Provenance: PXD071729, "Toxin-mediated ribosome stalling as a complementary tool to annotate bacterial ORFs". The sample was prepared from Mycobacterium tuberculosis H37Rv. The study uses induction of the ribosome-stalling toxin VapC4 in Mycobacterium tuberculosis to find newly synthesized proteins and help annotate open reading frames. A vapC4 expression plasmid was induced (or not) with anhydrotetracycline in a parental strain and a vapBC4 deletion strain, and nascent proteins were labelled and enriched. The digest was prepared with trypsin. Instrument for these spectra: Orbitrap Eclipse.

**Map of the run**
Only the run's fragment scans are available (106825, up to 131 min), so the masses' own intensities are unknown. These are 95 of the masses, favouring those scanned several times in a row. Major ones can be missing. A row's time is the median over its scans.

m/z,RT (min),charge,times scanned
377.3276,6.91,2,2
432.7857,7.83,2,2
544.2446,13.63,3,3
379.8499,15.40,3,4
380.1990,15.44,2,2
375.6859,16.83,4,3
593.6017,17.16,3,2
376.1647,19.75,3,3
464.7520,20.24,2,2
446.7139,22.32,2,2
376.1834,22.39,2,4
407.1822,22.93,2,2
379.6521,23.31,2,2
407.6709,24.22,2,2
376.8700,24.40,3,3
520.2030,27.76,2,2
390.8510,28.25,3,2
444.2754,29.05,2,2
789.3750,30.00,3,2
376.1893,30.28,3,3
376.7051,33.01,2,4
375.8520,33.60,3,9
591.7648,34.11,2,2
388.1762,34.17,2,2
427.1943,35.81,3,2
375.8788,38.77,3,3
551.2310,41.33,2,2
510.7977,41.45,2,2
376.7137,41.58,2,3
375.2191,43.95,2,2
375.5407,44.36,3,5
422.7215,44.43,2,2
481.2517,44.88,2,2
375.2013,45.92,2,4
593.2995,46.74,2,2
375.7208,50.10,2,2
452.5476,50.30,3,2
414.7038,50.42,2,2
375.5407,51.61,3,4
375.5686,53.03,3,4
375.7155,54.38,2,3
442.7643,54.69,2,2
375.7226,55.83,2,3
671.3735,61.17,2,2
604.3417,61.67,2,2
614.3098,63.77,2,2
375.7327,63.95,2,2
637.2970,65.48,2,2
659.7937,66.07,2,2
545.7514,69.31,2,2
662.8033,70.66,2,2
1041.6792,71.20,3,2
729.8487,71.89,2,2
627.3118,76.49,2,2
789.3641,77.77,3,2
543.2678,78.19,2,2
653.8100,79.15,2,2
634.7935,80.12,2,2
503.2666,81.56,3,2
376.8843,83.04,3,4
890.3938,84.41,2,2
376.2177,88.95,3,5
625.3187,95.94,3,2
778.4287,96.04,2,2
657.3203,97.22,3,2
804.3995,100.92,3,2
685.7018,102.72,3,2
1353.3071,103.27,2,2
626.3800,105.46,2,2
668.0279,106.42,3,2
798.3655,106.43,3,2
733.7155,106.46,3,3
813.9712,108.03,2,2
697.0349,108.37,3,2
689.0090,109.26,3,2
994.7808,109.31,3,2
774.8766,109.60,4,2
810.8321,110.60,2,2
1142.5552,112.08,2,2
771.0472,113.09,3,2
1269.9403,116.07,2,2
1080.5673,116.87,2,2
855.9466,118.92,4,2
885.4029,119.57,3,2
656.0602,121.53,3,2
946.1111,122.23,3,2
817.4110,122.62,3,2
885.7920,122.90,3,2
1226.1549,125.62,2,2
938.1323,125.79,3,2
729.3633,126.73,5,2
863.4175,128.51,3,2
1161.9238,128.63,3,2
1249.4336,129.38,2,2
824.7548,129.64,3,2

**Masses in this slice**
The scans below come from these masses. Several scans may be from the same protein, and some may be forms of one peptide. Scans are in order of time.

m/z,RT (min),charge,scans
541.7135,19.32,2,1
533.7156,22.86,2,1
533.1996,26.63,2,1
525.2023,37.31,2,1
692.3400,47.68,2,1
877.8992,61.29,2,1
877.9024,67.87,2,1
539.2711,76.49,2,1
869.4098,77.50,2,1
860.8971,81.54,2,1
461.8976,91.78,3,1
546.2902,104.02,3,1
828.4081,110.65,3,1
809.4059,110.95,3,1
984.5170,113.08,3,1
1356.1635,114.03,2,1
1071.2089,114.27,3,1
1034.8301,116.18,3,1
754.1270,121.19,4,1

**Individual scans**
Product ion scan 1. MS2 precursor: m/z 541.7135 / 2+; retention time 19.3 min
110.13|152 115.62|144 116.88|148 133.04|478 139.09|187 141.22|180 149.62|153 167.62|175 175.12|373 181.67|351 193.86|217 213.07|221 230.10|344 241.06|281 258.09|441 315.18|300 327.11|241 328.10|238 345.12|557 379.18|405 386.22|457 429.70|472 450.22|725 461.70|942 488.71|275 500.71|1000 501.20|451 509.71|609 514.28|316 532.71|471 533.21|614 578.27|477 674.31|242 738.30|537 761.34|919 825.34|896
Assignments:
a1	133.04
y1	175.12
a2	230.10
b2	258.09
y3-CH4SO	315.18
b3-H2O	327.11
b3	345.12
y3	379.18
y4-CH4SO	386.22
y8-CH4SO++	429.70
y4	450.22
y8++	461.70
precursor-CH4SO++	509.71
y5-CH4SO	514.28
precursor-H2O++	532.71
precursor-NH3++	533.21
y5	578.27
y6-CH4SO	674.31
y6	738.30
y7-CH4SO	761.34
y7	825.34
Peptide: C(cam)PSC(cam)QAGM(ox)R - 99%

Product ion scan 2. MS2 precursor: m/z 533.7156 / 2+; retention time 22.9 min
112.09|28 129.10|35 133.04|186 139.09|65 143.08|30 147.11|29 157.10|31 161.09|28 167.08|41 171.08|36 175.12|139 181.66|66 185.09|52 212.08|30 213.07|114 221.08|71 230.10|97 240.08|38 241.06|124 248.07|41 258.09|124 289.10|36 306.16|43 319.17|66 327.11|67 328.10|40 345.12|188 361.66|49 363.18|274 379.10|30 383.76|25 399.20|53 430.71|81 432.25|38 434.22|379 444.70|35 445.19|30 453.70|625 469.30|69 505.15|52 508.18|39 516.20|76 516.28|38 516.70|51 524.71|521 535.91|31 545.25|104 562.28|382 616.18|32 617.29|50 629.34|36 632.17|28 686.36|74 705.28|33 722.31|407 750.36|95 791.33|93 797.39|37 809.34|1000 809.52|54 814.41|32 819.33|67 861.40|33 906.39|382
Relative to scan 1, the neutral mass is about 16.00 Da lighter. The peaks in common include that scan's b2, b3 and y1. Moved by the same mass: that scan's y3 to 363.18, y4 to 434.22, y5 to 562.28, y6 to 722.31, y7 to 809.34.
Assignments:
R-NH3 immonium	112.09
a1	133.04
PS-CO internal	157.10
PS-H2O internal	167.08
y1	175.12
PS internal	185.09
a2	230.10
b2-H2O	240.08
SC(cam) internal	248.07
b2	258.09
C(cam)Q internal	289.10
y2	306.16
b3-H2O	327.11
b3	345.12
y6++	361.66
y3	363.18
y4	434.22
y8-H2O++	444.70
y8-NH3++	445.19
y8++	453.70
b4	505.15
precursor-H2O++	524.71
y5-NH3	545.25
y5	562.28
b5-NH3	616.18
y6	722.31
y7-H2O	791.33
y7	809.34
y8	906.39
Peptide: C(cam)PSC(cam)QAGMR - 99%

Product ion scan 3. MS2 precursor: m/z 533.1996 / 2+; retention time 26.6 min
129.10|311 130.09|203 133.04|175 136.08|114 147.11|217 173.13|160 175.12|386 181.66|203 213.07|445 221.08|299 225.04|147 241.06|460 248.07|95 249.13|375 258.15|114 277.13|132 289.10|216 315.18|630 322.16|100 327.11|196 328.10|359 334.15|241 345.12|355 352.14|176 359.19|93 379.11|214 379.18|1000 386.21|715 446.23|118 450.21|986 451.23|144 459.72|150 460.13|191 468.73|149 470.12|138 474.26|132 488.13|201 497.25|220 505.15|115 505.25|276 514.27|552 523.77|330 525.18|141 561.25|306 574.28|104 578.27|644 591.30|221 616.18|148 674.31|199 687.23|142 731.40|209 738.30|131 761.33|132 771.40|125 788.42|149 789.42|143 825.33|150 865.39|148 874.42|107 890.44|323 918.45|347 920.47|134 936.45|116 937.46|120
Relative to scan 1, the neutral mass is about 17.03 Da lighter. Shared peaks include scan 1's y1, y3, y4, y5, y6 and y7. Shifted by that mass: that scan's b2 to 241.06, b3 to 328.10.
Assignments:
C(cam) immonium	133.04
y1	175.12
a2	213.07
b2	241.06
y3-CH4SO	315.18
y2	322.16
PSC(cam)-H2O internal	327.11
b3	328.10
PSC(cam) internal	345.12
y3	379.18
y4-CH4SO	386.21
y4	450.21
a4	460.13
b4-H2O	470.12
b4	488.13
y5-CH4SO	514.27
y5-NH3	561.25
y5	578.27
b5	616.18
b6	687.23
y6	738.30
y7-CH4SO	761.33
y7	825.33
Peptide: C(pyrocam)PSC(cam)QAGM(ox)R - 75%

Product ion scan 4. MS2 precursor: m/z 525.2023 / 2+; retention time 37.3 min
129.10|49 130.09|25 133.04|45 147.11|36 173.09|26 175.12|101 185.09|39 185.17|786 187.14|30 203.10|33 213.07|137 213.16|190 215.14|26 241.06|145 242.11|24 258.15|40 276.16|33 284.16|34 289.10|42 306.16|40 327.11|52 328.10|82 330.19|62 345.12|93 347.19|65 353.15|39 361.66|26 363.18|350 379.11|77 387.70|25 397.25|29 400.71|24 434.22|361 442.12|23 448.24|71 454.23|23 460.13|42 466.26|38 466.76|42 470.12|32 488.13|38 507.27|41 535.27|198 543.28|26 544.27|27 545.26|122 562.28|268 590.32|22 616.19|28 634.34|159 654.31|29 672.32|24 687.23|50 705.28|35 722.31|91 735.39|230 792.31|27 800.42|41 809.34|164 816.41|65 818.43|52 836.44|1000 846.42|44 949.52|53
Against scan 2, this peptide measures about 17.03 Da lighter. The peaks in common include that scan's y1, y2, y3, y4, y5, y6, y6++ and y7. Moved by the same mass: that scan's b2 to 241.06, b3 to 328.10, b4 to 488.13.
Assignments:
C(cam) immonium	133.04
y1	175.12
a2	213.07
b2	241.06
y2	306.16
PSC(cam)-H2O internal	327.11
b3	328.10
PSC(cam) internal	345.12
y6-NH3++	353.15
y6++	361.66
y3	363.18
y4	434.22
a4	460.13
b4-H2O	470.12
b4	488.13
y5-NH3	545.26
y5	562.28
b5	616.19
b6	687.23
y6-NH3	705.28
y6	722.31
y7-NH3	792.31
y7	809.34
Peptide: C(pyrocam)PSC(cam)QAGMR - 75%

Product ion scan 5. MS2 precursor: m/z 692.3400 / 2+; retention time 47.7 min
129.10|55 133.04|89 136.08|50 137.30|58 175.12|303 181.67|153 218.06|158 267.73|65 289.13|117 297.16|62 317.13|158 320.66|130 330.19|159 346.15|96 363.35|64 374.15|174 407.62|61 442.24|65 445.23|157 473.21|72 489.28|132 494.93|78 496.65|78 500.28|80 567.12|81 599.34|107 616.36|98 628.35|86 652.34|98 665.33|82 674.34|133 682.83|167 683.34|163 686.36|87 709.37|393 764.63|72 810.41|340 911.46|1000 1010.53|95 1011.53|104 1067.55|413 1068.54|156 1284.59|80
Assignments:
a2	129.10
C(cam) immonium	133.04
Y immonium	136.08
y1	175.12
GC(cam) internal	218.06
a3	289.13
b3	317.13
a4	346.15
b4	374.15
y5	489.28
y6	652.34
precursor-H2O++	683.34
y7	709.37
y8	810.41
y9	911.46
y10	1010.53
y10 isotope	1011.53
y11	1067.55
y13	1284.59
Peptide: VGC(cam)GVTTGYGSAVR - 99%

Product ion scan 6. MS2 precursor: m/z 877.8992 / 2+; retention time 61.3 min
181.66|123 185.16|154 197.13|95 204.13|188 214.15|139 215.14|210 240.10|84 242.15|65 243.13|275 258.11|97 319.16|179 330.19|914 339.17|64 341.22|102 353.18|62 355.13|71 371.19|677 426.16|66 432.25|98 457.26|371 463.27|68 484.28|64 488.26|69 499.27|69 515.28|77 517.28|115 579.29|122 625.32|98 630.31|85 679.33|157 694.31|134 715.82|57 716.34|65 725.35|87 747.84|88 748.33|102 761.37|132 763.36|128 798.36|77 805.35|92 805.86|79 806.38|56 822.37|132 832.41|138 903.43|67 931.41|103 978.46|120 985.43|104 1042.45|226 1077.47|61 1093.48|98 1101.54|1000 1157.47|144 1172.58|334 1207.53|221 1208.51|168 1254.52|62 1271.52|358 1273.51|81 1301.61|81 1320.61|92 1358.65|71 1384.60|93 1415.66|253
Assignments:
y2	204.13
a2	215.14
b2	243.13
y3	319.16
b3-H2O	353.18
b3	371.19
y4	432.25
b4	484.28
y5-CH4SO	515.28
y5	579.29
y6-CH4SO	630.31
y6	694.31
y13-H2O++	747.84
y7-NH3	805.35
y7	822.37
y9-CH4SO	978.46
y8	985.43
y9	1042.45
y10-CH4SO	1093.48
y10	1157.47
y11-CH4SO	1207.53
y11	1271.52
y12-CH4SO	1320.61
y12	1384.60
Peptide: LEQINDGYQDM(ox)LN(deam)GK - 99%

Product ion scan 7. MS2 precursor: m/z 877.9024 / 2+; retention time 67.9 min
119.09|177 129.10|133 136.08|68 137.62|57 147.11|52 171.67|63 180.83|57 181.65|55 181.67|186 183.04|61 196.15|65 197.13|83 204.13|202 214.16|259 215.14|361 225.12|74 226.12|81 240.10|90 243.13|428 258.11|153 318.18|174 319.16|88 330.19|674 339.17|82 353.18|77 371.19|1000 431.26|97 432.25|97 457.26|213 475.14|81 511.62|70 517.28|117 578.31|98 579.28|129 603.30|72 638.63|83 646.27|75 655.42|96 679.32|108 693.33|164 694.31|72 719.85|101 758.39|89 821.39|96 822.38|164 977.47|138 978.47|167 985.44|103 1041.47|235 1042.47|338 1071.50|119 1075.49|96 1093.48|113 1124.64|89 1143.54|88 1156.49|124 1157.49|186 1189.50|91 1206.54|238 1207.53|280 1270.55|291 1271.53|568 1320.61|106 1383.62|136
The same precursor as scan 6, but 7 min later. The peaks in common include scan 6's y4, y5, y6, y7, y8, y9, y10 and y11.
Assignments:
y1-H2O	129.10
Y immonium	136.08
y1	147.11
y2	204.13
a2	215.14
b2-H2O	225.12
b2	243.13
y3	319.16
b3-H2O	353.18
b3	371.19
y4	432.25
y5	579.28
y6	694.31
y7	822.38
y8	985.44
y9	1042.47
y10	1157.49
y11-CH4SO	1207.53
y11	1271.53
y12-CH4SO	1320.61
Peptide: LEQINDGYQDM(ox)LN(deam)GK - 70% or LEQINDGYQDM(ox)LNGK picked at isotope +1 - 10% or LEQIN(deam)DGYQDM(ox)LNGK - 10% or LEQINDGYQ(deam)DM(ox)LNGK - 5%

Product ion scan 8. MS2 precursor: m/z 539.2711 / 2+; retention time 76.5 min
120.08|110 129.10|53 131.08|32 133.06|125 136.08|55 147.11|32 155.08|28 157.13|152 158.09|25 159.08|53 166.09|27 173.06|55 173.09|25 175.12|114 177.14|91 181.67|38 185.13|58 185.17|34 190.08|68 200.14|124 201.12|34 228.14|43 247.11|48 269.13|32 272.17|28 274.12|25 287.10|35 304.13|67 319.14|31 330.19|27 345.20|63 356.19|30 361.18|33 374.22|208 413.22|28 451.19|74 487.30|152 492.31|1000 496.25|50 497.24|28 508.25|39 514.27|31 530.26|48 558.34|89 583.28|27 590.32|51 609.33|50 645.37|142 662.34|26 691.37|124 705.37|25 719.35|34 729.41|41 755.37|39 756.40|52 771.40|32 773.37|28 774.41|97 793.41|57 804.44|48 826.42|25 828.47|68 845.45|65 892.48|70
Assignments:
F immonium	120.08
y1	133.06
y2-NH3	173.06
y2	190.08
a2	200.14
b2	228.14
y3	247.11
y4-NH3	287.10
y4	304.13
FGGG internal	319.14
b3	356.19
b4	413.22
y5	451.19
b5-H2O	496.25
b5-NH3	497.24
b5	514.27
precursor-H2O++	530.26
b6-H2O	609.33
b7-H2O	756.40
b7	774.41
Peptide: NIQGTIFGGGN - 99%

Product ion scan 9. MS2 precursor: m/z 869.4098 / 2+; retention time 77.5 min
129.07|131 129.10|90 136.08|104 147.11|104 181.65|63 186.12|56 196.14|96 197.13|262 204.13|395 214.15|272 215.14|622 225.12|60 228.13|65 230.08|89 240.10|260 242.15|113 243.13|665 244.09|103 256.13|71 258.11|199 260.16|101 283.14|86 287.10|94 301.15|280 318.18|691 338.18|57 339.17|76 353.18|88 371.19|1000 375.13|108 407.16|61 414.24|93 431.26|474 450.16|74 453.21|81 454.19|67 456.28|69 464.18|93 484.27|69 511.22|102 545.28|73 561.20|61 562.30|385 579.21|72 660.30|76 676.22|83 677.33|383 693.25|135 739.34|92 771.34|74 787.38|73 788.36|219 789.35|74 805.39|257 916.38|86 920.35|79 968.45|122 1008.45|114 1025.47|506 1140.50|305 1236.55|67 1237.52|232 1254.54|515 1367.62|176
Against scan 6, the neutral mass is about 16.98 Da lighter. Recurring here: that scan's b2, b3, b4 and y2. Moved by the same mass: that scan's y5 to 562.30, y6 to 677.33, y7 to 805.39, y8 to 968.45, y9 to 1025.47.
Assignments:
y1-H2O	129.10
Y immonium	136.08
y1	147.11
y2-H2O	186.12
y2	204.13
QI-CO internal	214.15
a2	215.14
b2-H2O	225.12
IN internal	228.13
ND internal	230.08
EQ-H2O internal	240.10
QI internal	242.15
b2	243.13
QD internal	244.09
EQ internal	258.11
NDG internal	287.10
y3-NH3	301.15
y3	318.18
b3-H2O	353.18
b3	371.19
QDM internal	375.13
YQD internal	407.16
y4-NH3	414.24
y4	431.26
NDGY internal	450.16
a4	456.28
DGYQ internal	464.18
b4	484.27
y5-NH3	545.28
y5	562.30
y6-NH3	660.30
y6	677.33
y13-H2O++	739.34
y7-H2O	787.38
y7-NH3	788.36
y7	805.39
y8	968.45
y9-NH3	1008.45
y9	1025.47
y10	1140.50
y11-NH3	1237.52
y11	1254.54
y12	1367.62
Peptide: LEQINDGYQDMLNGK - 99%

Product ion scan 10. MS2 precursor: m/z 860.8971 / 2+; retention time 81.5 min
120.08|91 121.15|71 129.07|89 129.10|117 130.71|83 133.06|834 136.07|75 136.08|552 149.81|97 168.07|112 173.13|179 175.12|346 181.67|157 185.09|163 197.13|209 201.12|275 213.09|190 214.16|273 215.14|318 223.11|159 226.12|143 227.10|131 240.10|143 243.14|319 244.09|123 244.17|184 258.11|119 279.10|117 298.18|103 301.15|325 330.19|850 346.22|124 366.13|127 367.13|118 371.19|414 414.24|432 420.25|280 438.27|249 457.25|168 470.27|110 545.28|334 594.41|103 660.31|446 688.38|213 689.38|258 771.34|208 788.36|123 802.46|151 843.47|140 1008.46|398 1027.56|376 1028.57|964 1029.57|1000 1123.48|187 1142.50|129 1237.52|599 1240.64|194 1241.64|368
Against scan 9, this peptide measures about 17.03 Da lighter. The peaks in common include that scan's b2 and b3. Shifted by that mass: scan 9's y3 to 301.15, y4 to 414.24, y5 to 545.28, y6 to 660.31, y7 to 788.36.
Assignments:
y1-H2O	129.10
Y immonium	136.08
a2	215.14
b2	243.14
y3	301.15
b3	371.19
y4	414.24
y5	545.28
y6	660.31
y7-NH3	771.34
y7	788.36
y9	1008.46
y10	1123.48
y11	1237.52
Peptide: LEQINDGYQDMLN(-nh3)GK - 70%

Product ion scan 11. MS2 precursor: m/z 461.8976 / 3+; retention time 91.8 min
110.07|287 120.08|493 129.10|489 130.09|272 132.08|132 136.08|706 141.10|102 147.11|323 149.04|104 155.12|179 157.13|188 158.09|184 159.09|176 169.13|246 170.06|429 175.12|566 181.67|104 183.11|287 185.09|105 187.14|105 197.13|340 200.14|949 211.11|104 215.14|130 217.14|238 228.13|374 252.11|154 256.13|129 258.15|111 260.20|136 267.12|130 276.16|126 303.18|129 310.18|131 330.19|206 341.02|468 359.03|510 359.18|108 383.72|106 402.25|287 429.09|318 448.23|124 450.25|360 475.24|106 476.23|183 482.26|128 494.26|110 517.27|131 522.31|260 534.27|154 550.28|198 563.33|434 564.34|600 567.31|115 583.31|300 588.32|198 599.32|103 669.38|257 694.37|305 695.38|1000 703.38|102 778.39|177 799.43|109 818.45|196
Assignments:
y1-H2O	129.10
y1-NH3	130.09
Y immonium	136.08
y1	147.11
a2	200.14
b2-NH3	211.11
b2	228.13
y2	310.18
y4	482.26
y5	583.31
Peptide: LNLDDMVTTAYK - 90%
Likely co-fragmented peptide: NLMLFAGR (2+), giving y1 175.12, y3 303.18, b3 359.18, y4 450.25, y5 563.33, y6 694.37

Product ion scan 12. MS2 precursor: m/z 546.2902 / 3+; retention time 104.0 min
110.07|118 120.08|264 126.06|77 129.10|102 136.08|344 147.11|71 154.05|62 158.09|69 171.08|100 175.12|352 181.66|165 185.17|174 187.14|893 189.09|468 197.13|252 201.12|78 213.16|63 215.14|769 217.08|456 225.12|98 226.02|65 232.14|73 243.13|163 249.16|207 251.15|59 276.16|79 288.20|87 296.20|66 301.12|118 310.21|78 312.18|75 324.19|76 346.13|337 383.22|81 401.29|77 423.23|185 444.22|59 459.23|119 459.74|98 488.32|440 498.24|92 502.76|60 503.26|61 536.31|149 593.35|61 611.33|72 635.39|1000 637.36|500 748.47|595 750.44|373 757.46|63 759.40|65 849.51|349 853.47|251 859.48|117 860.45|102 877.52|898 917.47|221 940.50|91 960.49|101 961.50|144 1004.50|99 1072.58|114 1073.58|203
Assignments:
H immonium	110.07
F immonium	120.08
Y immonium	136.08
y1-NH3	158.09
y1	175.12
a2	187.14
b2-H2O	197.13
b2	215.14
b3-H2O	310.21
y2	312.18
y7++	459.23
y8++	502.76
y8++ isotope	503.26
y13-H2O++	759.40
y7-CH4SO	853.47
y7	917.47
y8-CH4SO	940.50
y8	1004.50
Peptide: TLLGTFSPYM(ox)VVHR - 55%

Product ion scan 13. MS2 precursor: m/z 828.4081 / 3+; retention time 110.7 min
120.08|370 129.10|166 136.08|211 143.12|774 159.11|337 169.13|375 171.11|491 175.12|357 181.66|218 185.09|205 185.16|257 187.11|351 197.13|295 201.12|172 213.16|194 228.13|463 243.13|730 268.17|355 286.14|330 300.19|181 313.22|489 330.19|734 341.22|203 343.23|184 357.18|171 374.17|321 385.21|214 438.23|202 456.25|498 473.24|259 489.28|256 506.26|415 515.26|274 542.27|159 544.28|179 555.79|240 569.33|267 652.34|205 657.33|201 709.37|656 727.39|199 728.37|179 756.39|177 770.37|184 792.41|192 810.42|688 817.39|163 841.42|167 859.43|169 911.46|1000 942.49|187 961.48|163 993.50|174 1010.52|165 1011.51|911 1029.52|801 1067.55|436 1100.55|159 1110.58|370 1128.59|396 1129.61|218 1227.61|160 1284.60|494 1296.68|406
Relative to scan 5, this peptide measures about 1099.54 Da heavier. Shared peaks include that scan's y5, y6, y7, y8, y9, y10, y11 and y13.
Assignments:
F immonium	120.08
Y immonium	136.08
y1	175.12
b2	185.09
PFE internal	374.17
VPFE internal	473.24
y5	489.28
PFEVA internal	544.28
y6	652.34
b6	657.33
y7	709.37
b7	756.39
y8-H2O	792.41
y8	810.42
y9	911.46
y10-NH3	993.50
y10	1010.52
y11	1067.55
b10	1100.55
y13	1284.60
Peptide: PSVPFEVAC(cam)LVGC(cam)GVTTGYGSAVR - 99%

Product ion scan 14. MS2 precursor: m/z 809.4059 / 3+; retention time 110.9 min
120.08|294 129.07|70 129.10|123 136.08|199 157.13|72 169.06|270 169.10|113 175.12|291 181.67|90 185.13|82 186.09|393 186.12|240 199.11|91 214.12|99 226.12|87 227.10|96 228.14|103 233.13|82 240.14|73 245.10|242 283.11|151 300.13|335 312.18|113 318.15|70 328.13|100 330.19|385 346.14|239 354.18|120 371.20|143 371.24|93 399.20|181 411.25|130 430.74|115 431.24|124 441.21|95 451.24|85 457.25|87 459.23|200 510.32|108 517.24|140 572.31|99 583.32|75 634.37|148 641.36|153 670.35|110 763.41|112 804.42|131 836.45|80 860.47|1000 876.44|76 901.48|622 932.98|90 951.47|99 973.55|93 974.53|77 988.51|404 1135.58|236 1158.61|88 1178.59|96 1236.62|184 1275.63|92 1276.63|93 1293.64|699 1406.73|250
Assignments:
F immonium	120.08
Y immonium	136.08
b2-NH3	169.06
y1	175.12
b2	186.09
NV-CO internal	186.12
NV internal	214.12
PM(ox) internal	245.10
b3-NH3	283.11
b3	300.13
y2	312.18
PM(ox)T-H2O internal	328.13
PM(ox)T internal	346.14
a4	371.20
b4	399.20
y3	411.25
y7++	451.24
PM(ox)TL internal	459.23
y4	510.32
PM(ox)TLL internal	572.31
y5	641.36
y6	804.42
y7	901.48
y16++	932.98
y8	988.51
y9	1135.58
y10	1236.62
y11-H2O	1275.63
y11-NH3	1276.63
y11	1293.64
y12	1406.73
Peptide: GQNVYPM(ox)TLLGTFSPYMVVHR - 99%

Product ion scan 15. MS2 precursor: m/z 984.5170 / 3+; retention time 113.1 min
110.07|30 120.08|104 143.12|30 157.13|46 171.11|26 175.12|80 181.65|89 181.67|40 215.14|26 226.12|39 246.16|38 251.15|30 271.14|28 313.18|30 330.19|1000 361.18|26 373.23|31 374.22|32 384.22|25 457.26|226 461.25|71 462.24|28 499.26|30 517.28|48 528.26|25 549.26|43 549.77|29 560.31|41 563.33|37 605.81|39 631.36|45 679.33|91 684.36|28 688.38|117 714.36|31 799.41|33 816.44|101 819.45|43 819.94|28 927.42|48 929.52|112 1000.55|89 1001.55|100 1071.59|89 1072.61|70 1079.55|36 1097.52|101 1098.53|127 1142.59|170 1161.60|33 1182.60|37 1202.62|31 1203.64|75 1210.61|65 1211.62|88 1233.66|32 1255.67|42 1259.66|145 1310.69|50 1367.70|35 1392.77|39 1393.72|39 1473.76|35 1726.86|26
Assignments:
y1	175.12
y2	246.16
GGVG internal	271.14
y4	374.22
AALQ internal	384.22
y5	461.25
b11++	549.26
y6	560.31
b12++	605.81
y7	631.36
y8	688.38
y9-NH3	799.41
y9	816.44
b9	927.42
y10	929.52
y11	1000.55
y11 isotope	1001.55
y12	1071.59
b11	1097.52
b11 isotope	1098.53
y13	1202.62
b12	1210.61
b12 isotope	1211.62
y14	1259.66
Peptide: TADVRPGDDVAIVGLGGVGMAALQGAVSAGAR - 99%

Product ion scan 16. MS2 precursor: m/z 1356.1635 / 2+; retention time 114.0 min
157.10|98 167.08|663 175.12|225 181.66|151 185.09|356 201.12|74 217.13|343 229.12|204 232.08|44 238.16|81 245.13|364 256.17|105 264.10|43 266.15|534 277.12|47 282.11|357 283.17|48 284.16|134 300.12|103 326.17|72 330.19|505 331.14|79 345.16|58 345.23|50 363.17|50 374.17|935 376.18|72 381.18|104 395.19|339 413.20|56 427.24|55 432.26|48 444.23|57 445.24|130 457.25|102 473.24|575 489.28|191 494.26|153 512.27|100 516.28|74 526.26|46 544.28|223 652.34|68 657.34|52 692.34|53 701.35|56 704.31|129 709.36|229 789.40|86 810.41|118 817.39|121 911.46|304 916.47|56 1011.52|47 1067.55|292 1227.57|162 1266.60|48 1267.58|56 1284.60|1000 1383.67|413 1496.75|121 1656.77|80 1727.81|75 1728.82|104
Compared with scan 13, this peptide measures about 228.11 Da heavier. The peaks in common include scan 13's y1, y5, y6, y7, y8, y9, y11 and y13. Moved by the same mass: that scan's b2 to 413.20 (b4 here).
Assignments:
y1	175.12
a2	201.12
b2	229.12
PSV-H2O internal	266.15
DPS-H2O internal	282.11
PSV internal	284.16
DPS internal	300.12
b3	326.17
VAC(cam) internal	331.14
AC(cam)L internal	345.16
y3	345.23
PFE internal	374.17
FEV internal	376.18
b4-H2O	395.19
b4	413.20
y4	432.26
VAC(cam)L internal	444.23
VPFE internal	473.24
y5	489.28
b5-H2O	494.26
b5	512.27
PFEVA internal	544.28
y6	652.34
y14++	692.34
PFEVAC(cam) internal	704.31
y7	709.36
y8	810.41
y9	911.46
y11	1067.55
y12	1227.57
y13-H2O	1266.60
y13-NH3	1267.58
y13	1284.60
y14	1383.67
y15	1496.75
y16	1656.77
y17	1727.81
y17 isotope	1728.82
Peptide: IDPSVPFEVAC(cam)LVGC(cam)GVTTGYGSAVR - 99%

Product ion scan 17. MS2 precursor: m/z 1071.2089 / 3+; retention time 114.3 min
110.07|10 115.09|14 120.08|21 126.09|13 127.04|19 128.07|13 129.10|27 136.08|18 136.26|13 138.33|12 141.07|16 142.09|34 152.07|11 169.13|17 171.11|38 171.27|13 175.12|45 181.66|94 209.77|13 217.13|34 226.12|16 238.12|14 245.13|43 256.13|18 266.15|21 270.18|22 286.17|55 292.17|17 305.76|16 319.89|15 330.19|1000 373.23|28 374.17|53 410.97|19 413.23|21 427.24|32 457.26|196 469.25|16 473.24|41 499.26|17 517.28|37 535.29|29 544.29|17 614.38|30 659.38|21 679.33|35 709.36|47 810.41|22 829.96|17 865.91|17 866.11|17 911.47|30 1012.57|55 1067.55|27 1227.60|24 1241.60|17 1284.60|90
Against scan 16, the neutral mass is about 500.29 Da heavier. Shared peaks include that scan's y1, y7, y8, y9, y11, y12 and y13. Shifted by that mass: that scan's b5 to 1012.57 (b10 here).
Assignments:
F immonium	120.08
Y immonium	136.08
y1	175.12
b3-H2O	256.13
LVG internal	270.18
PFE internal	374.17
b9++	457.26
VPFE internal	473.24
b6	614.38
y7	709.36
y8	810.41
y9	911.47
b10	1012.57
y11	1067.55
y12	1227.60
y13	1284.60
Peptide: SSVVKIDPSVPFEVAC(cam)LVGC(cam)GVTTGYGSAVR - 90%

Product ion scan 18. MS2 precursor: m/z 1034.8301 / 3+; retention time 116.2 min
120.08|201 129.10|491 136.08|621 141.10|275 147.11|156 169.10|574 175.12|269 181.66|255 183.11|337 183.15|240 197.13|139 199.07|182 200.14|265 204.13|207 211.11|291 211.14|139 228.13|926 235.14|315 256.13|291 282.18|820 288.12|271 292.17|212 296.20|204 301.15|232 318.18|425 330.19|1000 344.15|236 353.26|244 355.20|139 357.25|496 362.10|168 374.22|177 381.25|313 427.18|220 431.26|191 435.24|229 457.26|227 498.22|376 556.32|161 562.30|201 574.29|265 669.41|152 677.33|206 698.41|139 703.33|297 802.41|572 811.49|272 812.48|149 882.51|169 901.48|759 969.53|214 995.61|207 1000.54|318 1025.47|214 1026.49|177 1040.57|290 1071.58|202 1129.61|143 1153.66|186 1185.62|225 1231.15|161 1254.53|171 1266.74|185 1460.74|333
Relative to scan 9, the neutral mass is about 1364.66 Da heavier. The peaks in common include scan 9's y1, y2, y3, y4, y5, y6, y9 and y11.
Assignments:
y1-H2O	129.10
Y immonium	136.08
y1	147.11
a2	200.14
y2	204.13
b2-NH3	211.11
b2	228.13
y3-NH3	301.15
y3	318.18
LDD internal	344.15
DDM internal	362.10
y4	431.26
y5	562.30
y6	677.33
y9	1025.47
y11	1254.53
b13-H2O	1460.74
Peptide: LNLDDMVTTAYKLEQINDGYQDMLNGK - 90%

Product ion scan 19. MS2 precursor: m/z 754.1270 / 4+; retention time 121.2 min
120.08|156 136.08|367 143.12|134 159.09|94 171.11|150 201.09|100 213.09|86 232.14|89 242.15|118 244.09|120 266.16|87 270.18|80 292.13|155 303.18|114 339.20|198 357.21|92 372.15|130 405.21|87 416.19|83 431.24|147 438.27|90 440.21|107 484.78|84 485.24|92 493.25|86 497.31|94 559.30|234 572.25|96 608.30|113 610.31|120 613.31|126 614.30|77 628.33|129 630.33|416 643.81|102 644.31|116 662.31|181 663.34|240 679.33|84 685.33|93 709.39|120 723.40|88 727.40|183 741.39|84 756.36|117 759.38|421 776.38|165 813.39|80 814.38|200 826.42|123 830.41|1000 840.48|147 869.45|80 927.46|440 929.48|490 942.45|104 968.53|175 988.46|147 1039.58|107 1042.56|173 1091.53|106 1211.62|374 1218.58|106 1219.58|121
Assignments:
F immonium	120.08
Y immonium	136.08
GIA internal	242.15
PDIN internal	440.21
y4	493.25
b11++	608.30
b6	613.31
b12++	643.81
b12++ isotope	644.31
y6	663.34
b13++	679.33
b7	776.38
y7	826.42
y8	927.46
b9	988.46
Peptide: FGATHVYPDINAALM(ox)GIAEVTYGLM(ox)AQK - 90%
Likely co-fragmented peptide: AADWQLEIYQLVAEAQQAGR (3+), giving y2 232.14, y3 303.18, y4 431.24, y5 559.30, b5 572.25, y6 630.33, b6 685.33, y7 759.38, b7 814.38, y8 830.41, y9 929.48, y10 1042.56, b10 1218.58

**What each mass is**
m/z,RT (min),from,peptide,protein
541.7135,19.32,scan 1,C(cam)PSC(cam)QAGM(ox)R,adhB
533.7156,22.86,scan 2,C(cam)PSC(cam)QAGMR,adhB
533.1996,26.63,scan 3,C(pyrocam)PSC(cam)QAGM(ox)R (uncertain),"adhB, if the peptide is right"
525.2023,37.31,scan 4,C(pyrocam)PSC(cam)QAGMR (uncertain),"adhB, if the peptide is right"
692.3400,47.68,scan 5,VGC(cam)GVTTGYGSAVR,adhB
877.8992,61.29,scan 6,LEQINDGYQDM(ox)LN(deam)GK,adhB
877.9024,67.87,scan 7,LEQINDGYQDM(ox)LN(deam)GK (modification uncertain),adhB
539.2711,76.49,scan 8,NIQGTIFGGGN,adhB
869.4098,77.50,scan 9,LEQINDGYQDMLNGK,adhB
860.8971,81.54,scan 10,LEQINDGYQDMLN(-nh3)GK (uncertain),"adhB, if the peptide is right"
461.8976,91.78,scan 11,LNLDDMVTTAYK,adhB
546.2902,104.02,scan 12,TLLGTFSPYM(ox)VVHR (uncertain),"adhB, if the peptide is right"
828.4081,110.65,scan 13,PSVPFEVAC(cam)LVGC(cam)GVTTGYGSAVR,adhB
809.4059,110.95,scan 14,GQNVYPM(ox)TLLGTFSPYMVVHR,adhB
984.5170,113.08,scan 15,TADVRPGDDVAIVGLGGVGMAALQGAVSAGAR,adhB
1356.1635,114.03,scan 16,IDPSVPFEVAC(cam)LVGC(cam)GVTTGYGSAVR,adhB
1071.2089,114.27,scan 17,SSVVKIDPSVPFEVAC(cam)LVGC(cam)GVTTGYGSAVR,adhB
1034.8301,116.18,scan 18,LNLDDMVTTAYKLEQINDGYQDMLNGK,adhB
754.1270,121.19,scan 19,FGATHVYPDINAALM(ox)GIAEVTYGLM(ox)AQK,adhB

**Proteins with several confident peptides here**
- Scans 1, 2, 5, 6, 7, 8, 9, 11, 13, 14, 15, 16, 17, 18 and 19: 12 peptides of Alcohol dehydrogenase B (adhB, P9WQC7). These scans cover residues 95-103, 129-212, 230-257, 309-319 and 336-362 of its 375 residues. Scans 3, 4, 10 and 12 may belong here too.